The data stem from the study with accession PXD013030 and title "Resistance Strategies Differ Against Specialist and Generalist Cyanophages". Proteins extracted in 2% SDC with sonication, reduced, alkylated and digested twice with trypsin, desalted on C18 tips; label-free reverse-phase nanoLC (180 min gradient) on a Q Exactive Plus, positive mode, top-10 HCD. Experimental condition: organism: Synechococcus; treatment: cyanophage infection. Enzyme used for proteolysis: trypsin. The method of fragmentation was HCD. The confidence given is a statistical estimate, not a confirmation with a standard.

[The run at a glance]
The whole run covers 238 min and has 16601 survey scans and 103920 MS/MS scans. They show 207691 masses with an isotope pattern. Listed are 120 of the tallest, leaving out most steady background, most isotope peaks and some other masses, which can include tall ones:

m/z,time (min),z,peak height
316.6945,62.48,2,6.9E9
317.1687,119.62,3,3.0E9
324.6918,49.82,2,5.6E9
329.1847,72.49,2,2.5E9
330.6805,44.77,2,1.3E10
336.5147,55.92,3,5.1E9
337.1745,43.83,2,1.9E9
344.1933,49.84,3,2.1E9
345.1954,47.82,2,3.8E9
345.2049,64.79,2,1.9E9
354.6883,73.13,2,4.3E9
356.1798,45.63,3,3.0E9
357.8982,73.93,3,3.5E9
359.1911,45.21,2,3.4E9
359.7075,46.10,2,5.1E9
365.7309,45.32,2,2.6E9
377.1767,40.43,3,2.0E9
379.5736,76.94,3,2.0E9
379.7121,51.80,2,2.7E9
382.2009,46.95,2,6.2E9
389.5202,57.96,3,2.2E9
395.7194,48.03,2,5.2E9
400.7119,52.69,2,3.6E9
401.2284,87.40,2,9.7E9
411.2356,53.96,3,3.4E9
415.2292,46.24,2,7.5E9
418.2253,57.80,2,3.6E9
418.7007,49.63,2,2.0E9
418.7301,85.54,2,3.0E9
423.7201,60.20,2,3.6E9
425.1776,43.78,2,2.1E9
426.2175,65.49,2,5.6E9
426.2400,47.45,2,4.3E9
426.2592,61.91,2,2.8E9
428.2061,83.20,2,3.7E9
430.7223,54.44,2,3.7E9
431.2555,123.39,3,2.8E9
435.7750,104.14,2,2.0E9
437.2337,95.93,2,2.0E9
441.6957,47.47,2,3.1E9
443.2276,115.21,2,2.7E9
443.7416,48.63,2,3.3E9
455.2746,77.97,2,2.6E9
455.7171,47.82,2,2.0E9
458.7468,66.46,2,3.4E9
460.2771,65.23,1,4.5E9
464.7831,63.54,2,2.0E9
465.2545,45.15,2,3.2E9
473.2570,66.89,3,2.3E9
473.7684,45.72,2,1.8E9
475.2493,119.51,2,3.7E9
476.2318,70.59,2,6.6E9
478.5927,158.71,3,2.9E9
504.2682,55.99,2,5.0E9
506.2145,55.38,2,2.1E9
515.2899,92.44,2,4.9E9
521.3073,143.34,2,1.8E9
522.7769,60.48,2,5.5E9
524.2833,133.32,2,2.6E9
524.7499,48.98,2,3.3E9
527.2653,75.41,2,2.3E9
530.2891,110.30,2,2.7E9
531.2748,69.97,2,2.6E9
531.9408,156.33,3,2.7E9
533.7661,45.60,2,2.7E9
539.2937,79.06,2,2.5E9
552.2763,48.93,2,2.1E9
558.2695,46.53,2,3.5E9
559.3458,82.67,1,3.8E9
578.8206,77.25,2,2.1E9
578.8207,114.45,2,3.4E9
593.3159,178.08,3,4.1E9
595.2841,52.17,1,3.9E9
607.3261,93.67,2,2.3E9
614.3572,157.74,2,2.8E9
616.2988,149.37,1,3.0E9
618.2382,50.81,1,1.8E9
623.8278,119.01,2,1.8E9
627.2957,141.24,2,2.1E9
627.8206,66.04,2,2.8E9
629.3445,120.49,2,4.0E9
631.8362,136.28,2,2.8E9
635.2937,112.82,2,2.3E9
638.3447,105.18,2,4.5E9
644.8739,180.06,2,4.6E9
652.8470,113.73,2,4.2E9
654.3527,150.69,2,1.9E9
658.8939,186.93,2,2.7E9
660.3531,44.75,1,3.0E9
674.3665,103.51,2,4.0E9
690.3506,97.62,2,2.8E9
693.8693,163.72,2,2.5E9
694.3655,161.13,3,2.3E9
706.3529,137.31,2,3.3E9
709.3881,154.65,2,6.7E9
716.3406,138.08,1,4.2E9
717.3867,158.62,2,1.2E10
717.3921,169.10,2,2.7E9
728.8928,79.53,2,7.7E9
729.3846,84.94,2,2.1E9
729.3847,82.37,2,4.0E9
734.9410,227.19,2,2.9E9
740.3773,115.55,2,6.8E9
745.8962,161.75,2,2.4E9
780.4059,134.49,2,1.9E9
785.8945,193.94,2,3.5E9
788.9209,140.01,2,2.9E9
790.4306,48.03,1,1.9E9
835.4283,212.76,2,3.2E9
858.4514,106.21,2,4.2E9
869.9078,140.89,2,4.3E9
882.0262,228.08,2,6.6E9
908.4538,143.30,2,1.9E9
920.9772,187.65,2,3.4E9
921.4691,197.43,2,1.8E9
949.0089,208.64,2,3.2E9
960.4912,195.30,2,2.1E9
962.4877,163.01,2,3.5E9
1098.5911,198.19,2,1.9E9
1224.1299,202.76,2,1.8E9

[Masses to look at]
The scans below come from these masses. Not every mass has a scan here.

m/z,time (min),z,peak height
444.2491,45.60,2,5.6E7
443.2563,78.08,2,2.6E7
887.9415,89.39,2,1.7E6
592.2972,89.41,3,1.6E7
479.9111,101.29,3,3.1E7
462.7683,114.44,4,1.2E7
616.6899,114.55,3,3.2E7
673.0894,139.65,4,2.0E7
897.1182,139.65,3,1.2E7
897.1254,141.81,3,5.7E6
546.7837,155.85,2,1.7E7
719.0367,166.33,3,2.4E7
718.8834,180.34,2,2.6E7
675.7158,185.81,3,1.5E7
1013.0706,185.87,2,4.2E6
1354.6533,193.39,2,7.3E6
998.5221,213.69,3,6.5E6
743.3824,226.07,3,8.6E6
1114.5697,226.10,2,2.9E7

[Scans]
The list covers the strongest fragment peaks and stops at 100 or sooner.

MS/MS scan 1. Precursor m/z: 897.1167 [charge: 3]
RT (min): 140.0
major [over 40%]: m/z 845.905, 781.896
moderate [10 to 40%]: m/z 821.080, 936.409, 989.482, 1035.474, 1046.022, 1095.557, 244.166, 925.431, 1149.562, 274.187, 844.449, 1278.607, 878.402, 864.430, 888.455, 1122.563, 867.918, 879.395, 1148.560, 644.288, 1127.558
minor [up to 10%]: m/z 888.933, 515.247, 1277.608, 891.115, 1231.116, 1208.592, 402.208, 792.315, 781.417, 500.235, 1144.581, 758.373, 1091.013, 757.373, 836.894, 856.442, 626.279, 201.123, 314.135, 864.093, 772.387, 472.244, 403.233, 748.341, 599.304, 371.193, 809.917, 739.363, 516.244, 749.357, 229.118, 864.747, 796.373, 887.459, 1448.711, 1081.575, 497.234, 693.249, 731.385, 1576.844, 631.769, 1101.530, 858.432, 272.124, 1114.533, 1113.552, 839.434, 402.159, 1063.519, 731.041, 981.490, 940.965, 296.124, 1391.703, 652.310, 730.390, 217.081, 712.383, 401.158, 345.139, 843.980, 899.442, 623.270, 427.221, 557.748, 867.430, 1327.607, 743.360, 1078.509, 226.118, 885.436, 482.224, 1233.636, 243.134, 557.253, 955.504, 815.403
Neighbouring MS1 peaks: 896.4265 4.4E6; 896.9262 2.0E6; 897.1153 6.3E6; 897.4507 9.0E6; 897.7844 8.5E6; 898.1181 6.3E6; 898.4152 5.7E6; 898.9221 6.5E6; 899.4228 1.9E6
Explained peaks: y2 at 274.187 | y3 at 403.233 | y6 2+ at 402.208 | y13 2+ at 781.896 | y15 2+ at 867.918 | y16 2+ at 925.431 | y18 2+ at 1046.022 | y19 2+ at 1095.557 | y22 2+ at 1231.116 | y22 3+ at 821.080 | y23 3+ at 864.093 | b2 at 229.118 | b5 at 500.235 | b6 at 599.304 | b7 at 712.383 | b9 at 955.504 | b11 at 1127.558 | b22 2+ at 1208.592 | y12-NH3 at 1448.711 | b5-H2O at 482.224 | a2 at 201.123 | parent-H2O 3+ at 891.115 | int. N(+0.98)GV at 272.124 | int. N(+0.98)GVV at 371.193 | y23 3+ isotope at 864.430
Candidate: VEN(+0.98)GVVIKDGDPIYLSADREDEVR [0.85]

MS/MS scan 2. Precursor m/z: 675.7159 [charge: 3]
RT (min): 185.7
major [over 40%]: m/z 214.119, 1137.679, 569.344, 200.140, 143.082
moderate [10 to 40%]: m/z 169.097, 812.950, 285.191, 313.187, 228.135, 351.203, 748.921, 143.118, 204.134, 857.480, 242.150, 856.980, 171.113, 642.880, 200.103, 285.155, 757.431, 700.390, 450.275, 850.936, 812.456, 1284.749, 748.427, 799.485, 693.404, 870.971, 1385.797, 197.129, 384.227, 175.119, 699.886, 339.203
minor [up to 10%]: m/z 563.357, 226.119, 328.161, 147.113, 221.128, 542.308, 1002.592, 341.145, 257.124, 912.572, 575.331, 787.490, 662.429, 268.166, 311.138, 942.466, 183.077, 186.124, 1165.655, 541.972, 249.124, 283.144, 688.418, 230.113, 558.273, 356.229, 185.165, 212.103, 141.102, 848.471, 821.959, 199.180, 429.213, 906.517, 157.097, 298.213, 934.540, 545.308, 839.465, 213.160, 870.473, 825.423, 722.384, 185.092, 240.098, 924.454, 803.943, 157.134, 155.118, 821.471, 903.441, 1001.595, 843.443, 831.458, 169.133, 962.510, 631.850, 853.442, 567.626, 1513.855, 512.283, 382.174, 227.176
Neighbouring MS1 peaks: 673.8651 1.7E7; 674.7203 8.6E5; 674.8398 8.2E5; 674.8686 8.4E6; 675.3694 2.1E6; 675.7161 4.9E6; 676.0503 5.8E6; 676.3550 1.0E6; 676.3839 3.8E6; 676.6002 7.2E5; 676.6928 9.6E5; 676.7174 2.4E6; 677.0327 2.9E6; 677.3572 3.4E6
Explained peaks: y1 at 147.113 | y2 at 204.134 | y3 at 351.203 | y4 at 450.275 | y5 at 563.357 | y6 at 662.429 | y7 at 799.485 | y8 at 912.572 | y10 at 1137.679 | y10 2+ at 569.344 | y11 at 1284.749 | y11 2+ at 642.880 | y12 at 1385.797 | y12 2+ at 693.404 | y13 at 1513.855 | y13 2+ at 757.431 | y15 2+ at 856.980 | y16 2+ at 906.517 | b2 at 143.082 | b3 at 214.119 | b4 at 313.187 | b5 at 384.227 | b6 at 512.283 | y13-H2O 2+ at 748.427 | y13-NH3 2+ at 748.921 | y14-H2O 2+ at 812.456 | y14-NH3 2+ at 812.950 | y15-NH3 2+ at 848.471 | a3 at 186.124 | a4 at 285.191 | a5 at 356.229 | int. AV-CO at 143.118 | int. AV at 171.113 | int. VI-CO at 185.165 | int. AQ at 200.103 | int. QT-H2O at 212.103 | int. VI at 213.160 | int. TF-CO at 221.128 | int. PQ at 226.119 | int. QT at 230.113 | int. QL at 242.150 | int. TF at 249.124 | int. QQ at 257.124 | int. AQQ at 328.161 | int. PQL at 339.203 | int. AQQT at 429.213 | int. PQLHV at 575.331 | int. PQLHVI at 688.418 | y15 2+ isotope at 857.480
Candidate: AAAVAQQTFPQLHVIVFGK [0.99]

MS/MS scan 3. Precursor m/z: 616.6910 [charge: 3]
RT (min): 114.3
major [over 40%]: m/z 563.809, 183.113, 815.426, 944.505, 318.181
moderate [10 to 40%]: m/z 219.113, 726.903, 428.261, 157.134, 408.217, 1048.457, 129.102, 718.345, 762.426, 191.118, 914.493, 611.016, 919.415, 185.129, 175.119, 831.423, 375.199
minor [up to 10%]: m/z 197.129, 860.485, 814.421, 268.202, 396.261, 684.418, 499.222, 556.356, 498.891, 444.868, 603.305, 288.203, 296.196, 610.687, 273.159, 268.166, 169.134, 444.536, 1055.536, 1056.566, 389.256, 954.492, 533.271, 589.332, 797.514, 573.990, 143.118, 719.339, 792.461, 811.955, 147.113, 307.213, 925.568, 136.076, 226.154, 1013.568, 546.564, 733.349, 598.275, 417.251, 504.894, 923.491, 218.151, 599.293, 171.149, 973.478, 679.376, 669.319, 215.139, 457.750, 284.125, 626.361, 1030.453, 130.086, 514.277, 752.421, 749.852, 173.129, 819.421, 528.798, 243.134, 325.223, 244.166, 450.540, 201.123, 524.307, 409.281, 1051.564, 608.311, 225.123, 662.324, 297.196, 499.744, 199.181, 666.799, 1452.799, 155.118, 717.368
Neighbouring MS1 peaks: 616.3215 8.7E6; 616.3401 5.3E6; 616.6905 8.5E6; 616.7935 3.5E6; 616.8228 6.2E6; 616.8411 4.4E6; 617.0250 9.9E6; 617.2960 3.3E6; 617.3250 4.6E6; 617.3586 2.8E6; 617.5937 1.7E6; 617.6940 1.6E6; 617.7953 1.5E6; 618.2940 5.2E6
Explained peaks: y1 at 175.119 | y4 at 428.261 | y5 at 556.356 | y6 at 684.418 | y8 at 925.568 | y9 2+ at 528.798 | y13 at 1452.799 | y13 2+ at 726.903 | y14 2+ at 762.426 | y15 2+ at 811.955 | y16 2+ at 860.485 | y16 3+ at 573.990 | b2 at 226.154 | b3 at 325.223 | b4 at 396.261 | b7 at 679.376 | b8 at 792.461 | b9 at 923.491 | b10 at 1051.564 | b3-H2O at 307.213 | parent-H2O 3+ at 610.687 | parent-NH3 3+ at 611.016
Candidate: KPVAPGELMQLQKPVGR [0.99]

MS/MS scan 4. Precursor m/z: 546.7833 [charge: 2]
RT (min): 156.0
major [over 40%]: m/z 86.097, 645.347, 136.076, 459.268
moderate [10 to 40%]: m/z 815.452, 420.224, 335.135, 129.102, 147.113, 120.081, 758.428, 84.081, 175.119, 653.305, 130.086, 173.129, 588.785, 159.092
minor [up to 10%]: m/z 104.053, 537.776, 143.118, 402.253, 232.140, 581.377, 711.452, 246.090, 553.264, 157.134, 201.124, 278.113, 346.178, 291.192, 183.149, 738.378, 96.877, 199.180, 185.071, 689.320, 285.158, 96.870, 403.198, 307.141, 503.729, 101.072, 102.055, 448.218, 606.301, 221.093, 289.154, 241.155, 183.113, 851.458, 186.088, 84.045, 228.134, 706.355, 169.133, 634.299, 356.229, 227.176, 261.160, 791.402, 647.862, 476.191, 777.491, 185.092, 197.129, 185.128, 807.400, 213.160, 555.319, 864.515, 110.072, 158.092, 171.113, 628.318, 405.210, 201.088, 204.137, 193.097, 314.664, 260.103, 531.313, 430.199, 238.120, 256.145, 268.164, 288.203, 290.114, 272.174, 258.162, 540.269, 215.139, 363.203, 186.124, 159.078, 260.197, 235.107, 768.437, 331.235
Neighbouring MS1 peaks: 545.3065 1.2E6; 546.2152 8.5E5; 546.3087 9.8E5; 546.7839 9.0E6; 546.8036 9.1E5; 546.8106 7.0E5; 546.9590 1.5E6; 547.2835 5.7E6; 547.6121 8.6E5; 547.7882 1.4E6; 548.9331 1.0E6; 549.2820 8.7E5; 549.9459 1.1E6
Explained peaks: y1 at 175.119 | y2 at 232.140 | y5 at 459.268 | y6 at 645.347 | y7 at 758.428 | y8 at 815.452 | b3 at 278.113 | b4 at 335.135 | b5 at 448.218 | b6 at 634.299 | y1-NH3 at 158.092 | y6-NH3 at 628.318 | y6-NH3 2+ at 314.664 | b3-H2O at 260.103 | a4 at 307.141 | a5 at 420.224 | a6 at 606.301 | parent-H2O 2+ at 537.776 | int. GL-CO at 143.118 | int. GL at 171.113 | int. GY-CO at 193.097 | int. GY at 221.093 | int. GGI at 228.134 | int. GGIG at 285.158 | Imm-L/I at 86.097 | Imm-Y at 136.076 | Imm-W at 159.092
Candidate: GGYGLWGGIGR [0.99]

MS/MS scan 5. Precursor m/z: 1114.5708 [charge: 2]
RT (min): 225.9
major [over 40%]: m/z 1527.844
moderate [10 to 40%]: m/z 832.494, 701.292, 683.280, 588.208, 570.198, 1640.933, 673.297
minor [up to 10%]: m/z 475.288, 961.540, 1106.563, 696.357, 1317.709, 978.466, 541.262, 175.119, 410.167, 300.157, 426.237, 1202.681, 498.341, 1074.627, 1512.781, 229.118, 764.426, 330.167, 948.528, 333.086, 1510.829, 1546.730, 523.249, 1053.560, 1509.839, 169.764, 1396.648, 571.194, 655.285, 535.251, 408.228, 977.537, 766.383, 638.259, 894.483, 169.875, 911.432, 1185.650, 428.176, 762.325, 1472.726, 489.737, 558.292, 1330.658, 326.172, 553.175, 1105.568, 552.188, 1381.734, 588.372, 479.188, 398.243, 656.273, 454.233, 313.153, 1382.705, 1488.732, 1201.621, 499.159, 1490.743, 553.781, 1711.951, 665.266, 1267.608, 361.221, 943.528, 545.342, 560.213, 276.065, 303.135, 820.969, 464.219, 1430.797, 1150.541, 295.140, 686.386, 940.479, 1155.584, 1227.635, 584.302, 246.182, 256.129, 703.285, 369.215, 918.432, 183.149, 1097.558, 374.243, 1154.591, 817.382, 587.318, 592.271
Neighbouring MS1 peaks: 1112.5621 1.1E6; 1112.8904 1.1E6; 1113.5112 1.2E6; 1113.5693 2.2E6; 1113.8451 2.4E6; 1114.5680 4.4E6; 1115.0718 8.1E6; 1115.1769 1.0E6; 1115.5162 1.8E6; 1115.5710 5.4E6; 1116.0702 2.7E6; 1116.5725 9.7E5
Explained peaks: y2 at 246.182 | y3 at 374.243 | y4 at 475.288 | y5 at 588.372 | y7 at 832.494 | y8 at 961.540 | y9 at 1074.627 | y10 at 1202.681 | y11 at 1317.709 | y12 at 1430.797 | y13 at 1527.844 | y13 2+ at 764.426 | y14 at 1640.933 | y14 2+ at 820.969 | y15 at 1711.951 | y17 2+ at 948.528 | b2 at 276.065 | b3 at 333.086 | b6 at 588.208 | b7 at 701.292 | b9 at 911.432 | b12 at 1267.608 | b13 at 1396.648 | y8-H2O at 943.528 | y10-NH3 at 1185.650 | y13-H2O at 1509.839 | y13-NH3 at 1510.829 | b5-H2O at 499.159 | b6-H2O at 570.198 | b7-H2O at 683.280 | a6 at 560.213 | a7 at 673.297 | parent-H2O 2+ at 1105.568 | int. LD at 229.118 | int. PSA at 256.129 | int. GPSA at 313.153 | int. PLD at 326.172 | int. PSAL at 369.215 | int. PLDQ at 454.233 | int. PFLTQ at 587.318 | int. PFLTQV at 686.386 | int. PLDQLE at 696.357
Candidate: C(+57.02)DGPSALPLDQLEPFLTQVK [0.99]

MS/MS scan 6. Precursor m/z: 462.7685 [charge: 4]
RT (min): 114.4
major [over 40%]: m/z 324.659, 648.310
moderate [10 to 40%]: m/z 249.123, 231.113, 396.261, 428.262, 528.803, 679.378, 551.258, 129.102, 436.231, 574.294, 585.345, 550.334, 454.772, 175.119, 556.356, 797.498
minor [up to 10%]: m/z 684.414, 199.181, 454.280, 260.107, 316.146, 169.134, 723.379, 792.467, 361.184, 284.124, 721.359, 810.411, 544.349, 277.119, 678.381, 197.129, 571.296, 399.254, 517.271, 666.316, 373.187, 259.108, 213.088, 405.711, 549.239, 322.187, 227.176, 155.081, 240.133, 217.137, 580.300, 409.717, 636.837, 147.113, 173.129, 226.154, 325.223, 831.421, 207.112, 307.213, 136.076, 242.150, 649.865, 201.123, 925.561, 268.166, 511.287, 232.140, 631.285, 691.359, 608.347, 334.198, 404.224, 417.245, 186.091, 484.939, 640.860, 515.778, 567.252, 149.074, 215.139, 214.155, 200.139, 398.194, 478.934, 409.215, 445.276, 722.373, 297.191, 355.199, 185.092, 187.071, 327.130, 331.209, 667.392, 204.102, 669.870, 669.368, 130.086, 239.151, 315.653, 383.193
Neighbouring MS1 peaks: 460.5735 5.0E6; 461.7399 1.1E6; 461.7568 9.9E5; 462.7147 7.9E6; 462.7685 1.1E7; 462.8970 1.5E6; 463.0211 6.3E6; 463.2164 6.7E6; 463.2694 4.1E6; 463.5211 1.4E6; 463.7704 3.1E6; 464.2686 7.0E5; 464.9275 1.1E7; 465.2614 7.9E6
The same neutral mass as scan 3, at another charge and at about the same time. The peaks in common include scan 3's b7, b8, y1, y4, y5, y6, y8 and y9 2+.
Explained peaks: y1 at 175.119 | y2 at 232.140 | y3 at 331.209 | y4 at 428.262 | y5 at 556.356 | y6 at 684.414 | y7 at 797.498 | y7 2+ at 399.254 | y8 at 925.561 | y9 2+ at 528.803 | y10 2+ at 585.345 | y11 2+ at 649.865 | y12 2+ at 678.381 | y13 3+ at 484.939 | b2 at 226.154 | b3 at 325.223 | b4 at 396.261 | b6 at 550.334 | b7 at 679.378 | b8 at 792.467 | y6-NH3 at 667.392 | y6-NH3 2+ at 334.198 | y8-NH3 2+ at 454.772 | y11-H2O 2+ at 640.860 | y12-H2O 2+ at 669.368 | y12-NH3 2+ at 669.870 | b3-H2O at 307.213 | int. PVA at 268.166 | int. PGE at 284.124
Candidate: KPVAPGELMQLQKPVGR [0.99]

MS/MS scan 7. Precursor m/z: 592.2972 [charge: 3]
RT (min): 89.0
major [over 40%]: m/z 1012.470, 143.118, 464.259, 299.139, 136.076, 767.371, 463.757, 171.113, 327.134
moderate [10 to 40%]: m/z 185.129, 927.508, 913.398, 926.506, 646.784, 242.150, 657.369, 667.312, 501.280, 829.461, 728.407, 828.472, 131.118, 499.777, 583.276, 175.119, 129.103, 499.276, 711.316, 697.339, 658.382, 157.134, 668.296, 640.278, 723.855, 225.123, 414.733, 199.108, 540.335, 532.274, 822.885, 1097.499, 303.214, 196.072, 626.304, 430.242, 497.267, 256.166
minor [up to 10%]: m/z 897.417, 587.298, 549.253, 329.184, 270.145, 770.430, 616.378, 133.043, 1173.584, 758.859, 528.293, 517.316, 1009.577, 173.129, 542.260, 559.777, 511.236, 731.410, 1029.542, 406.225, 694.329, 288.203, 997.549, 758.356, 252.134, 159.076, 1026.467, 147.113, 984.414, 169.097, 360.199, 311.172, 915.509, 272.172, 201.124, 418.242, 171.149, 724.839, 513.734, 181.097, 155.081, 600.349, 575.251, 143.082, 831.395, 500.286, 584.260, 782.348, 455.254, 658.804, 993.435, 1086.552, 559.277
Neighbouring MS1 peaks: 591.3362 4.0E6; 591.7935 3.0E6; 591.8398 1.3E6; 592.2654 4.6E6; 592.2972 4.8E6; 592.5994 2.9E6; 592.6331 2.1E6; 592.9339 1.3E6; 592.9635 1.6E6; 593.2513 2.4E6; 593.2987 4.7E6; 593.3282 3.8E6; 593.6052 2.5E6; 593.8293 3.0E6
Explained peaks: y1 at 147.113 | y2 at 303.214 | y3 at 418.242 | y4 at 517.316 | y5 at 616.378 | y6 at 731.410 | y7 2+ at 414.733 | y9 at 1029.542 | y10 at 1086.552 | y11 at 1173.584 | y11 2+ at 587.298 | y12 2+ at 667.312 | y13 2+ at 723.855 | y14 2+ at 767.371 | y15 2+ at 831.395 | b2 at 242.150 | b3 at 329.184 | y1-H2O at 129.103 | y4-NH3 at 500.286 | y12-NH3 2+ at 658.804 | y14-NH3 2+ at 758.859 | y15-NH3 2+ at 822.885 | b2-NH3 at 225.123 | b3-H2O at 311.172 | b10-H2O at 1026.467 | Imm-C(cam) at 133.043
Candidate: LQSLC(+57.02)SGNSPDVVDRK [0.99]

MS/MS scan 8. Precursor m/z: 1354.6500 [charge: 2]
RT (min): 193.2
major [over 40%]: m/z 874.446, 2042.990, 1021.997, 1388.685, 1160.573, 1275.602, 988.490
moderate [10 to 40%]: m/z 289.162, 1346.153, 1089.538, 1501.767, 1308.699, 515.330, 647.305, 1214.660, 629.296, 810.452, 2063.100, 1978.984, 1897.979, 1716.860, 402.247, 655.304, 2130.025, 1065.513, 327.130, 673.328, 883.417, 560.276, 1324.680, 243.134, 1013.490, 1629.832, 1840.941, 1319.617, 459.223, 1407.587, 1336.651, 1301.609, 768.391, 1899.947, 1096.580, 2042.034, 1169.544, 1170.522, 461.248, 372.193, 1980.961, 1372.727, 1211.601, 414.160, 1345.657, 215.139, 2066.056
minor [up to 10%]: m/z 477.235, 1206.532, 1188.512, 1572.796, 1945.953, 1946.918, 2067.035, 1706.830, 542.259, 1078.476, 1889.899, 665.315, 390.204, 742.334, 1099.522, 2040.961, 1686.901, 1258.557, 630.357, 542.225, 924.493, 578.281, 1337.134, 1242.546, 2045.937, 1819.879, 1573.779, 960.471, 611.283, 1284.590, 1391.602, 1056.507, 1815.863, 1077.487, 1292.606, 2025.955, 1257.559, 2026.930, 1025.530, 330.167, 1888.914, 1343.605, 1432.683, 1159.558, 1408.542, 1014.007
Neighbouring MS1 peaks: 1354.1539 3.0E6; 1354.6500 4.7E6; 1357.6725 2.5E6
Explained peaks: y2 at 289.162 | y3 at 402.247 | y4 at 515.330 | y5 at 630.357 | y7 at 874.446 | y8 at 988.490 | y9 at 1089.538 | y10 at 1160.573 | y11 at 1275.602 | y12 at 1388.685 | y13 at 1501.767 | y14 at 1572.796 | y15 at 1629.832 | y16 at 1716.860 | y18 at 1888.914 | y19 at 1945.953 | y20 at 2042.990 | y20 2+ at 1021.997 | y21 at 2130.025 | y21 2+ at 1065.513 | y23 2+ at 1159.558 | b2 at 243.134 | b3 at 390.204 | b4 at 477.235 | b5 at 578.281 | b6 at 665.315 | b11 at 1078.476 | b13 at 1206.532 | b14 at 1319.617 | b15 at 1432.683 | y7-CH4SO at 810.452 | y8-CH4SO at 924.493 | y10-CH4SO at 1096.580 | y11-CH4SO at 1211.601 | y12-CH4SO at 1324.680 | y20-CH4SO at 1978.984 | y20-NH3 at 2025.955 | y20-NH3 2+ at 1013.490 | y21-H2O 2+ at 1056.507 | b3-H2O at 372.193 | b4-H2O at 459.223 | b5-H2O at 560.276 | b6-H2O at 647.305 | b13-H2O at 1188.512 | b14-H2O at 1301.609 | b19-H2O at 1815.863 | a2 at 215.139 | int. PGGD at 327.130 | int. PGGDS at 414.160
Candidate: EIFSTSPGGDSGAILDATNPM(+15.99)DLINR as its M+1 isotope [0.95]

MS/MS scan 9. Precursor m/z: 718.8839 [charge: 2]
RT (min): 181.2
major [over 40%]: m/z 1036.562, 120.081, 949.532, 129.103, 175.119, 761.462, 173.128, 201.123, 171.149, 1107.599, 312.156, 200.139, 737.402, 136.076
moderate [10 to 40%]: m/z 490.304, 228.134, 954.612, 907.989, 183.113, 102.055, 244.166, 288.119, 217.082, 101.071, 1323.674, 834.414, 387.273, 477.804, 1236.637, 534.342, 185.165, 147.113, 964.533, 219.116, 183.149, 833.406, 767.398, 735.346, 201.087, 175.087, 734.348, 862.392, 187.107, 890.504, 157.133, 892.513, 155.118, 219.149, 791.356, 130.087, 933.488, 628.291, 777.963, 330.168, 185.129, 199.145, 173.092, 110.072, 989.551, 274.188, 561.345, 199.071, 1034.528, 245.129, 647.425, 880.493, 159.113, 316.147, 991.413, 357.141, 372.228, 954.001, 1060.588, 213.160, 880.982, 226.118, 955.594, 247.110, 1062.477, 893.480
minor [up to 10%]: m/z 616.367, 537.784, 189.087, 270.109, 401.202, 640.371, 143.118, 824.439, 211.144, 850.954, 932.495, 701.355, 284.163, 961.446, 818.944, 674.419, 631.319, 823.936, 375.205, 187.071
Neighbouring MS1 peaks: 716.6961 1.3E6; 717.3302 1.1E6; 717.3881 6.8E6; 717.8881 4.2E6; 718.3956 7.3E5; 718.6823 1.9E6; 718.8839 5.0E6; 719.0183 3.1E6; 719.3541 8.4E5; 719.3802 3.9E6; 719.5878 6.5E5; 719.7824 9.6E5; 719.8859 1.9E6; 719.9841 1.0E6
Explained peaks: y1 at 175.119 | y2 at 274.188 | y3 at 387.273 | y4 at 534.342 | y5 at 647.425 | y6 at 761.462 | y7 at 892.513 | y8 at 949.532 | y9 at 1036.562 | y10 at 1107.599 | y11 at 1236.637 | y12 at 1323.674 | b2 at 201.123 | b3 at 330.168 | b4 at 401.202 | y8-NH3 at 932.495 | b2-H2O at 183.113 | b3-H2O at 312.156 | a2 at 173.128 | int. SEA-H2O at 270.109 | int. SEA at 288.119 | int. NLF at 375.205 | Imm-E at 102.055 | Imm-F at 120.081
Candidate: ISEASGMNLFLVR [0.99]

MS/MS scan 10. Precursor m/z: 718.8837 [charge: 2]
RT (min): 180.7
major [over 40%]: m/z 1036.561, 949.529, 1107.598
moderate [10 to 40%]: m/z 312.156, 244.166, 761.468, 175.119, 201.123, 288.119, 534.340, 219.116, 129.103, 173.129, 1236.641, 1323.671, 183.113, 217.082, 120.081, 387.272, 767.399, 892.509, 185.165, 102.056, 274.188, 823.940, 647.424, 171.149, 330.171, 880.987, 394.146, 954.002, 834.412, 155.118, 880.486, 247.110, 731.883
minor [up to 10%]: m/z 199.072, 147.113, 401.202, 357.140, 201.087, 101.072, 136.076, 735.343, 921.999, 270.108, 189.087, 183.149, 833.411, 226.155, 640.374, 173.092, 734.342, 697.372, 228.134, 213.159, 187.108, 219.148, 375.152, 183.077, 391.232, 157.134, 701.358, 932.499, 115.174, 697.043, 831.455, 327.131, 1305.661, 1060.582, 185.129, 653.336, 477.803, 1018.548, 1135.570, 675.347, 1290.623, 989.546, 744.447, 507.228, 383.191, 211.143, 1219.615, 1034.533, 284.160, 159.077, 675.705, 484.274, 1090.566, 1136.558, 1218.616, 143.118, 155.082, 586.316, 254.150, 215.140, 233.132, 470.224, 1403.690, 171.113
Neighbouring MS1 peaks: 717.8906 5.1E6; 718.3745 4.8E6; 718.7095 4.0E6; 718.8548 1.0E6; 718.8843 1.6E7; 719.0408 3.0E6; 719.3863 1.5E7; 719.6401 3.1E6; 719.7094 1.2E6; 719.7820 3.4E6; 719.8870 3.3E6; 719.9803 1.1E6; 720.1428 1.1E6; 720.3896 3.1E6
The same precursor as scan 9 and at about the same time. Recurring here: scan 9's y5, y6, y7, y8, y9, y10, y11 and y12.
Explained peaks: y1 at 175.119 | y2 at 274.188 | y3 at 387.272 | y4 at 534.340 | y5 at 647.424 | y6 at 761.468 | y7 at 892.509 | y8 at 949.529 | y9 at 1036.561 | y10 at 1107.598 | y11 at 1236.641 | y12 at 1323.671 | b2 at 201.123 | b4 at 401.202 | y6-NH3 at 744.447 | y8-NH3 at 932.499 | y9-H2O at 1018.548 | y10-NH3 at 1090.566 | y11-NH3 at 1219.615 | y12-H2O at 1305.661 | y12-H2O 2+ at 653.336 | b2-H2O at 183.113 | b3-H2O at 312.156 | b4-H2O at 383.191 | b5-H2O at 470.224 | a2 at 173.129 | int. AS at 159.077 | int. EA-CO at 173.092 | int. EA-H2O at 183.077 | int. LV-CO at 185.165 | int. SE-CO at 189.087 | int. SE-H2O at 199.072 | int. EA at 201.087 | int. LV at 213.159 | int. SE at 217.082 | int. NL at 228.134 | int. SEA-H2O at 270.108 | int. SEA at 288.119 | int. SEAS at 375.152 | Imm-E at 102.056 | Imm-F at 120.081
Candidate: ISEASGMNLFLVR [0.99]

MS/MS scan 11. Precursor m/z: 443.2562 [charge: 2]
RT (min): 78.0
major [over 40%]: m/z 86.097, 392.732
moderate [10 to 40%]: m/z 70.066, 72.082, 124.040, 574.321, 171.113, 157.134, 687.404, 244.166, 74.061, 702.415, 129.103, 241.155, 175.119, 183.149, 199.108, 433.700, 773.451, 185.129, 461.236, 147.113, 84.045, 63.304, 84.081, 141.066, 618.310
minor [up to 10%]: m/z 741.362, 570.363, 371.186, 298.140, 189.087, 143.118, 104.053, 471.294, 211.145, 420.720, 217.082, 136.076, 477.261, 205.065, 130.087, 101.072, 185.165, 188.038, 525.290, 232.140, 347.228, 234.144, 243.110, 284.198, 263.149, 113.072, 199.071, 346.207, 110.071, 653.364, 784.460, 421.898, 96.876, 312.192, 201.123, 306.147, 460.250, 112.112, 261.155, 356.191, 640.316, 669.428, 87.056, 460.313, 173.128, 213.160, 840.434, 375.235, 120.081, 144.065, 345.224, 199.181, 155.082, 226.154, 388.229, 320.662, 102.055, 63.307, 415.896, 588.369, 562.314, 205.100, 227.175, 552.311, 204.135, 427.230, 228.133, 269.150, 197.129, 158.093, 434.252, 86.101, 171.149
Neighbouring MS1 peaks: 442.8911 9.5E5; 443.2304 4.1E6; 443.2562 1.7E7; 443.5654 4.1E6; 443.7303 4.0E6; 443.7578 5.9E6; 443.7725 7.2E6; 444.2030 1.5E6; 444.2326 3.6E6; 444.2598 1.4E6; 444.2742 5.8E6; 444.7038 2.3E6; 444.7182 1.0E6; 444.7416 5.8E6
Explained peaks: y1 at 147.113 | y3 at 346.207 | y4 at 461.236 | y5 at 574.321 | y6 at 687.404 | y7 at 784.460 | y7 2+ at 392.732 | b2 at 199.108 | b3 at 312.192 | y1-H2O at 129.103 | y1-NH3 at 130.087 | y2-NH3 at 201.123 | a1 at 74.061 | a2 at 171.113 | a3 at 284.198 | parent-H2O 2+ at 434.252 | Imm-P at 70.066 | Imm-Q-NH3 at 84.045 | Imm-K-NH3 at 84.081 | Imm-L/I at 86.097 | Imm-Q at 101.072
Candidate: TPLLDQAK [0.99]
Probably mixed in: LANQILSK [z=2] - b2 at 185.129 | y2 at 234.144 | y3 at 347.228 | b4 at 427.230 | y4 at 460.313 | y5 at 588.369 | y6 at 702.415 | y7 at 773.451

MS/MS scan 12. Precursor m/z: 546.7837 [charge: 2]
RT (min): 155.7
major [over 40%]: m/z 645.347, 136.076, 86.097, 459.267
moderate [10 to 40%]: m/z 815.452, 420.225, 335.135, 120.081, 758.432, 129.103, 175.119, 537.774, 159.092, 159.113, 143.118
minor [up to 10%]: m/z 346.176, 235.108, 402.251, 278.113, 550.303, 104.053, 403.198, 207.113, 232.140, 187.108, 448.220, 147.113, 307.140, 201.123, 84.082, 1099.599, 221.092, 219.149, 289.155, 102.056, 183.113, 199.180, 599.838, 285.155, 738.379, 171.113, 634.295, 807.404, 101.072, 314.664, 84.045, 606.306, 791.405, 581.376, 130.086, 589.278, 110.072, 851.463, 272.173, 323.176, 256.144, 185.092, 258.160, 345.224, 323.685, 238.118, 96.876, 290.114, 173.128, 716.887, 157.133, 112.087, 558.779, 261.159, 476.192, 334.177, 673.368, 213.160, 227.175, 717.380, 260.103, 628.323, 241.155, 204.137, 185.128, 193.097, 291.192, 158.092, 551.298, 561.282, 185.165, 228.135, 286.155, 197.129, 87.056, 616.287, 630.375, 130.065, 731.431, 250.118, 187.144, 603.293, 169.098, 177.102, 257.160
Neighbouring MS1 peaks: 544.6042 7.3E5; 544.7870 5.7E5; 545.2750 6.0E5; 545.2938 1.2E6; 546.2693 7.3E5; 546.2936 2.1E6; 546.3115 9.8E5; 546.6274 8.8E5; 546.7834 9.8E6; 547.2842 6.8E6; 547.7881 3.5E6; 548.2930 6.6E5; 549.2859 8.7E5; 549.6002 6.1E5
Same precursor as scan 4 and at about the same time. Shared peaks include that scan's b5, b6, y1, y2, y5, y6, y7 and y8.
Explained peaks: y1 at 175.119 | y2 at 232.140 | y3 at 345.224 | y5 at 459.267 | y6 at 645.347 | y6 2+ at 323.176 | y7 at 758.432 | y8 at 815.452 | b3 at 278.113 | b4 at 335.135 | b5 at 448.220 | b6 at 634.295 | y1-NH3 at 158.092 | y6-NH3 at 628.323 | y6-NH3 2+ at 314.664 | b3-H2O at 260.103 | b6-H2O at 616.287 | a2 at 87.056 | a3 at 250.118 | a4 at 307.140 | a5 at 420.225 | a6 at 606.306 | parent-H2O 2+ at 537.774 | int. GL-CO at 143.118 | int. GL at 171.113 | int. GY-CO at 193.097 | int. GY at 221.092 | int. GGI at 228.135 | int. GGIG at 285.155 | int. YGL at 334.177 | Imm-L/I at 86.097 | Imm-R-NH3 at 112.087 | Imm-Y at 136.076 | Imm-W at 159.092
Candidate: GGYGLWGGIGR [0.99]

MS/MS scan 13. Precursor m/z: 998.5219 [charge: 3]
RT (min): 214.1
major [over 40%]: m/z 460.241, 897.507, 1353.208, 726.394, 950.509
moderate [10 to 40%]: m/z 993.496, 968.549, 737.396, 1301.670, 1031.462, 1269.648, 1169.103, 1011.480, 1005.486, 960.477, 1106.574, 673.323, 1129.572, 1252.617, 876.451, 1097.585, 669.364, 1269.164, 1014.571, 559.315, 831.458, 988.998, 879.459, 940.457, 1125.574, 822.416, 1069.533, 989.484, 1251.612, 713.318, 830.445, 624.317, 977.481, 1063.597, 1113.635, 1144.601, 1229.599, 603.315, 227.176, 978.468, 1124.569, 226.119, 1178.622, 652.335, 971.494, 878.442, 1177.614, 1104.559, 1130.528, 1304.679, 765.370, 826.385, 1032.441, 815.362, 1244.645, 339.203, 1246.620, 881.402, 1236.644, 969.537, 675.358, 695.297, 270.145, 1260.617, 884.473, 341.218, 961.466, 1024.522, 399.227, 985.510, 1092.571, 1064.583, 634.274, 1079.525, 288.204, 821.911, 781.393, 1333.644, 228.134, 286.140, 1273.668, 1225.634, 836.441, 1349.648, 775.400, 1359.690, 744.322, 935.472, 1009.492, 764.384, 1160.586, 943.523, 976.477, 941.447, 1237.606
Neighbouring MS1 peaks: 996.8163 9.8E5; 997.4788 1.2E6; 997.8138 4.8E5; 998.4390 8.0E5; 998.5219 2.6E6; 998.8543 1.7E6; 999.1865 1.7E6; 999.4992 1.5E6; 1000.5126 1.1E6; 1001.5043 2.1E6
Explained peaks: y4 at 460.241 | y5 at 559.315 | y9 at 897.507 | y10 at 968.549 | y11 at 1097.585 | y12 at 1244.645 | y13 at 1301.670 | y17 2+ at 879.459 | b4 at 399.227 | b7 at 669.364 | b10 at 1009.492 | b12 at 1236.644 | y7-NH3 at 726.394 | b7-NH3 at 652.335 | b9-H2O at 876.451 | b11-H2O at 1104.559 | int. APG at 226.119 | int. AVG at 228.134 | int. DAV at 286.140 | int. PGAI at 339.203 | int. LNL at 341.218
Candidate: VIDAVGNPQDLNLTEIGFEAPGAIVPSEK [0.90]

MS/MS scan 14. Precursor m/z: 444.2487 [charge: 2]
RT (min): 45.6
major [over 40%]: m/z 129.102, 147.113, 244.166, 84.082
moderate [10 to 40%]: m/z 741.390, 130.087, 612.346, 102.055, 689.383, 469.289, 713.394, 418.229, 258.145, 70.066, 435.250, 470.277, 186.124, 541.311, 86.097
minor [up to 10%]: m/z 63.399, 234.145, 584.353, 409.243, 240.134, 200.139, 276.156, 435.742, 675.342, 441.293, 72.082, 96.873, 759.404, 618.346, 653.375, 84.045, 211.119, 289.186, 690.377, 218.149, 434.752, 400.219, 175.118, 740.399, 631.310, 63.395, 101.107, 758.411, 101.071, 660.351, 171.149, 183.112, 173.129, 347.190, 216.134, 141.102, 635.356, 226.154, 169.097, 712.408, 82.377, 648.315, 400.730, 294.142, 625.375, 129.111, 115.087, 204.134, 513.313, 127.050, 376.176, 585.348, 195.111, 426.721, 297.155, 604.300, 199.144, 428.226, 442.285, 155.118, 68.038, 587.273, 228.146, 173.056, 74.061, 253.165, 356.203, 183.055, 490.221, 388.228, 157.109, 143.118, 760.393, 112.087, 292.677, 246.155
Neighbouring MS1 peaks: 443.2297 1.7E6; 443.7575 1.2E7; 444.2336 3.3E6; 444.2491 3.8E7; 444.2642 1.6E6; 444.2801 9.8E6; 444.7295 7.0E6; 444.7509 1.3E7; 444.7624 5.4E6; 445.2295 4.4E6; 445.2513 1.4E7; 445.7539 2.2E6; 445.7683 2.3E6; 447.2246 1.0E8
Explained peaks: y1 at 147.113 | y2 at 276.156 | y3 at 347.190 | y4 at 418.229 | y6 at 660.351 | b2 at 228.146 | b4 at 470.277 | b5 at 541.311 | b6 at 612.346 | b7 at 741.390 | y1-H2O at 129.102 | y1-NH3 at 130.087 | y2-H2O at 258.145 | y4-H2O at 400.219 | b2-NH3 at 211.119 | a5 at 513.313 | a6 at 584.353 | a7 at 713.394 | parent-H2O 2+ at 435.250 | parent-NH3 2+ at 435.742 | Imm-E-H2O at 84.045 | Imm-K-NH3 at 84.082 | Imm-L/I at 86.097 | Imm-K at 101.107 | Imm-E at 102.055 | Imm-R-NH3 at 112.087
Candidate: ARLEAAEK [0.90]

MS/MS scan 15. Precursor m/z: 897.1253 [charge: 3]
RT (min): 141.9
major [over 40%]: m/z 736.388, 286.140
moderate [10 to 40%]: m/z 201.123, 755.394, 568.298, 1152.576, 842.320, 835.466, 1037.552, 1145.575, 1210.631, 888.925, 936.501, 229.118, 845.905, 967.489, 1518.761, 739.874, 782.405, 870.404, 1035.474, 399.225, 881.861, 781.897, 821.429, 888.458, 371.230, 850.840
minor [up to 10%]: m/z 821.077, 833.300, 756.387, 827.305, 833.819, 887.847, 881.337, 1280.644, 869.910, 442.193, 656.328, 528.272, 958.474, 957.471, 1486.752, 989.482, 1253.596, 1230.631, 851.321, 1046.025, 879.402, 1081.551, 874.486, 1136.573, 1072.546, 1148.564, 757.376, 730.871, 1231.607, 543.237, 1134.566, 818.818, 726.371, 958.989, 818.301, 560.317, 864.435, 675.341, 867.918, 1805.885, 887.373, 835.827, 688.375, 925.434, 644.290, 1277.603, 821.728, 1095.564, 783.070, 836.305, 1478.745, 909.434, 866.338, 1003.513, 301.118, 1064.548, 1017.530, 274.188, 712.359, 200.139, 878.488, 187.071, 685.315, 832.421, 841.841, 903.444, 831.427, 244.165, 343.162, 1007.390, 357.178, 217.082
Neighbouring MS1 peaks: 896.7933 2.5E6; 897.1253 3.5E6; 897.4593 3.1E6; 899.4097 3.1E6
Explained peaks: y2 at 274.188 | y8 at 989.482 | y13 2+ at 781.897 | y15 2+ at 867.918 | y16 2+ at 925.434 | y18 2+ at 1046.025 | y19 2+ at 1095.564 | y22 2+ at 1230.631 | b2 at 229.118 | b3 at 343.162 | y20-NH3 2+ at 1136.573 | b9-H2O at 936.501 | b21-H2O 2+ at 1134.566 | a2 at 201.123 | y13 2+ isotope at 782.405
Candidate: VENGVVIKDGDPIYLSADREDEVR as its M+1 isotope [0.90]

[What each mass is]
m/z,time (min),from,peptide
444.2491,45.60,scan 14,ARLEAAEK
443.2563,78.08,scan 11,TPLLDQAK
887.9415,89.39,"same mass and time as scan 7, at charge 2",LQSLC(+57.02)SGNSPDVVDRK
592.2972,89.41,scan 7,LQSLC(+57.02)SGNSPDVVDRK
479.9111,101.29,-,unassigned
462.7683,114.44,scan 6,KPVAPGELMQLQKPVGR
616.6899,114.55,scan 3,KPVAPGELMQLQKPVGR
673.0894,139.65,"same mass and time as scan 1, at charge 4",VEN(+0.98)GVVIKDGDPIYLSADREDEVR
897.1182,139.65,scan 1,VEN(+0.98)GVVIKDGDPIYLSADREDEVR
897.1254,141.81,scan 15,VENGVVIKDGDPIYLSADREDEVR as its M+1 isotope
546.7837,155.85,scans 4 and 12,GGYGLWGGIGR
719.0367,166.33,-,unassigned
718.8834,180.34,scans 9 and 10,ISEASGMNLFLVR
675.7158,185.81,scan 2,AAAVAQQTFPQLHVIVFGK
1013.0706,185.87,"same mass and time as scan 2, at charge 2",AAAVAQQTFPQLHVIVFGK
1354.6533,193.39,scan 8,EIFSTSPGGDSGAILDATNPM(+15.99)DLINR as its M+1 isotope
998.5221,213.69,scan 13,VIDAVGNPQDLNLTEIGFEAPGAIVPSEK
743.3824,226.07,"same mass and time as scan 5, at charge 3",C(+57.02)DGPSALPLDQLEPFLTQVK
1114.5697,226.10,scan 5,C(+57.02)DGPSALPLDQLEPFLTQVK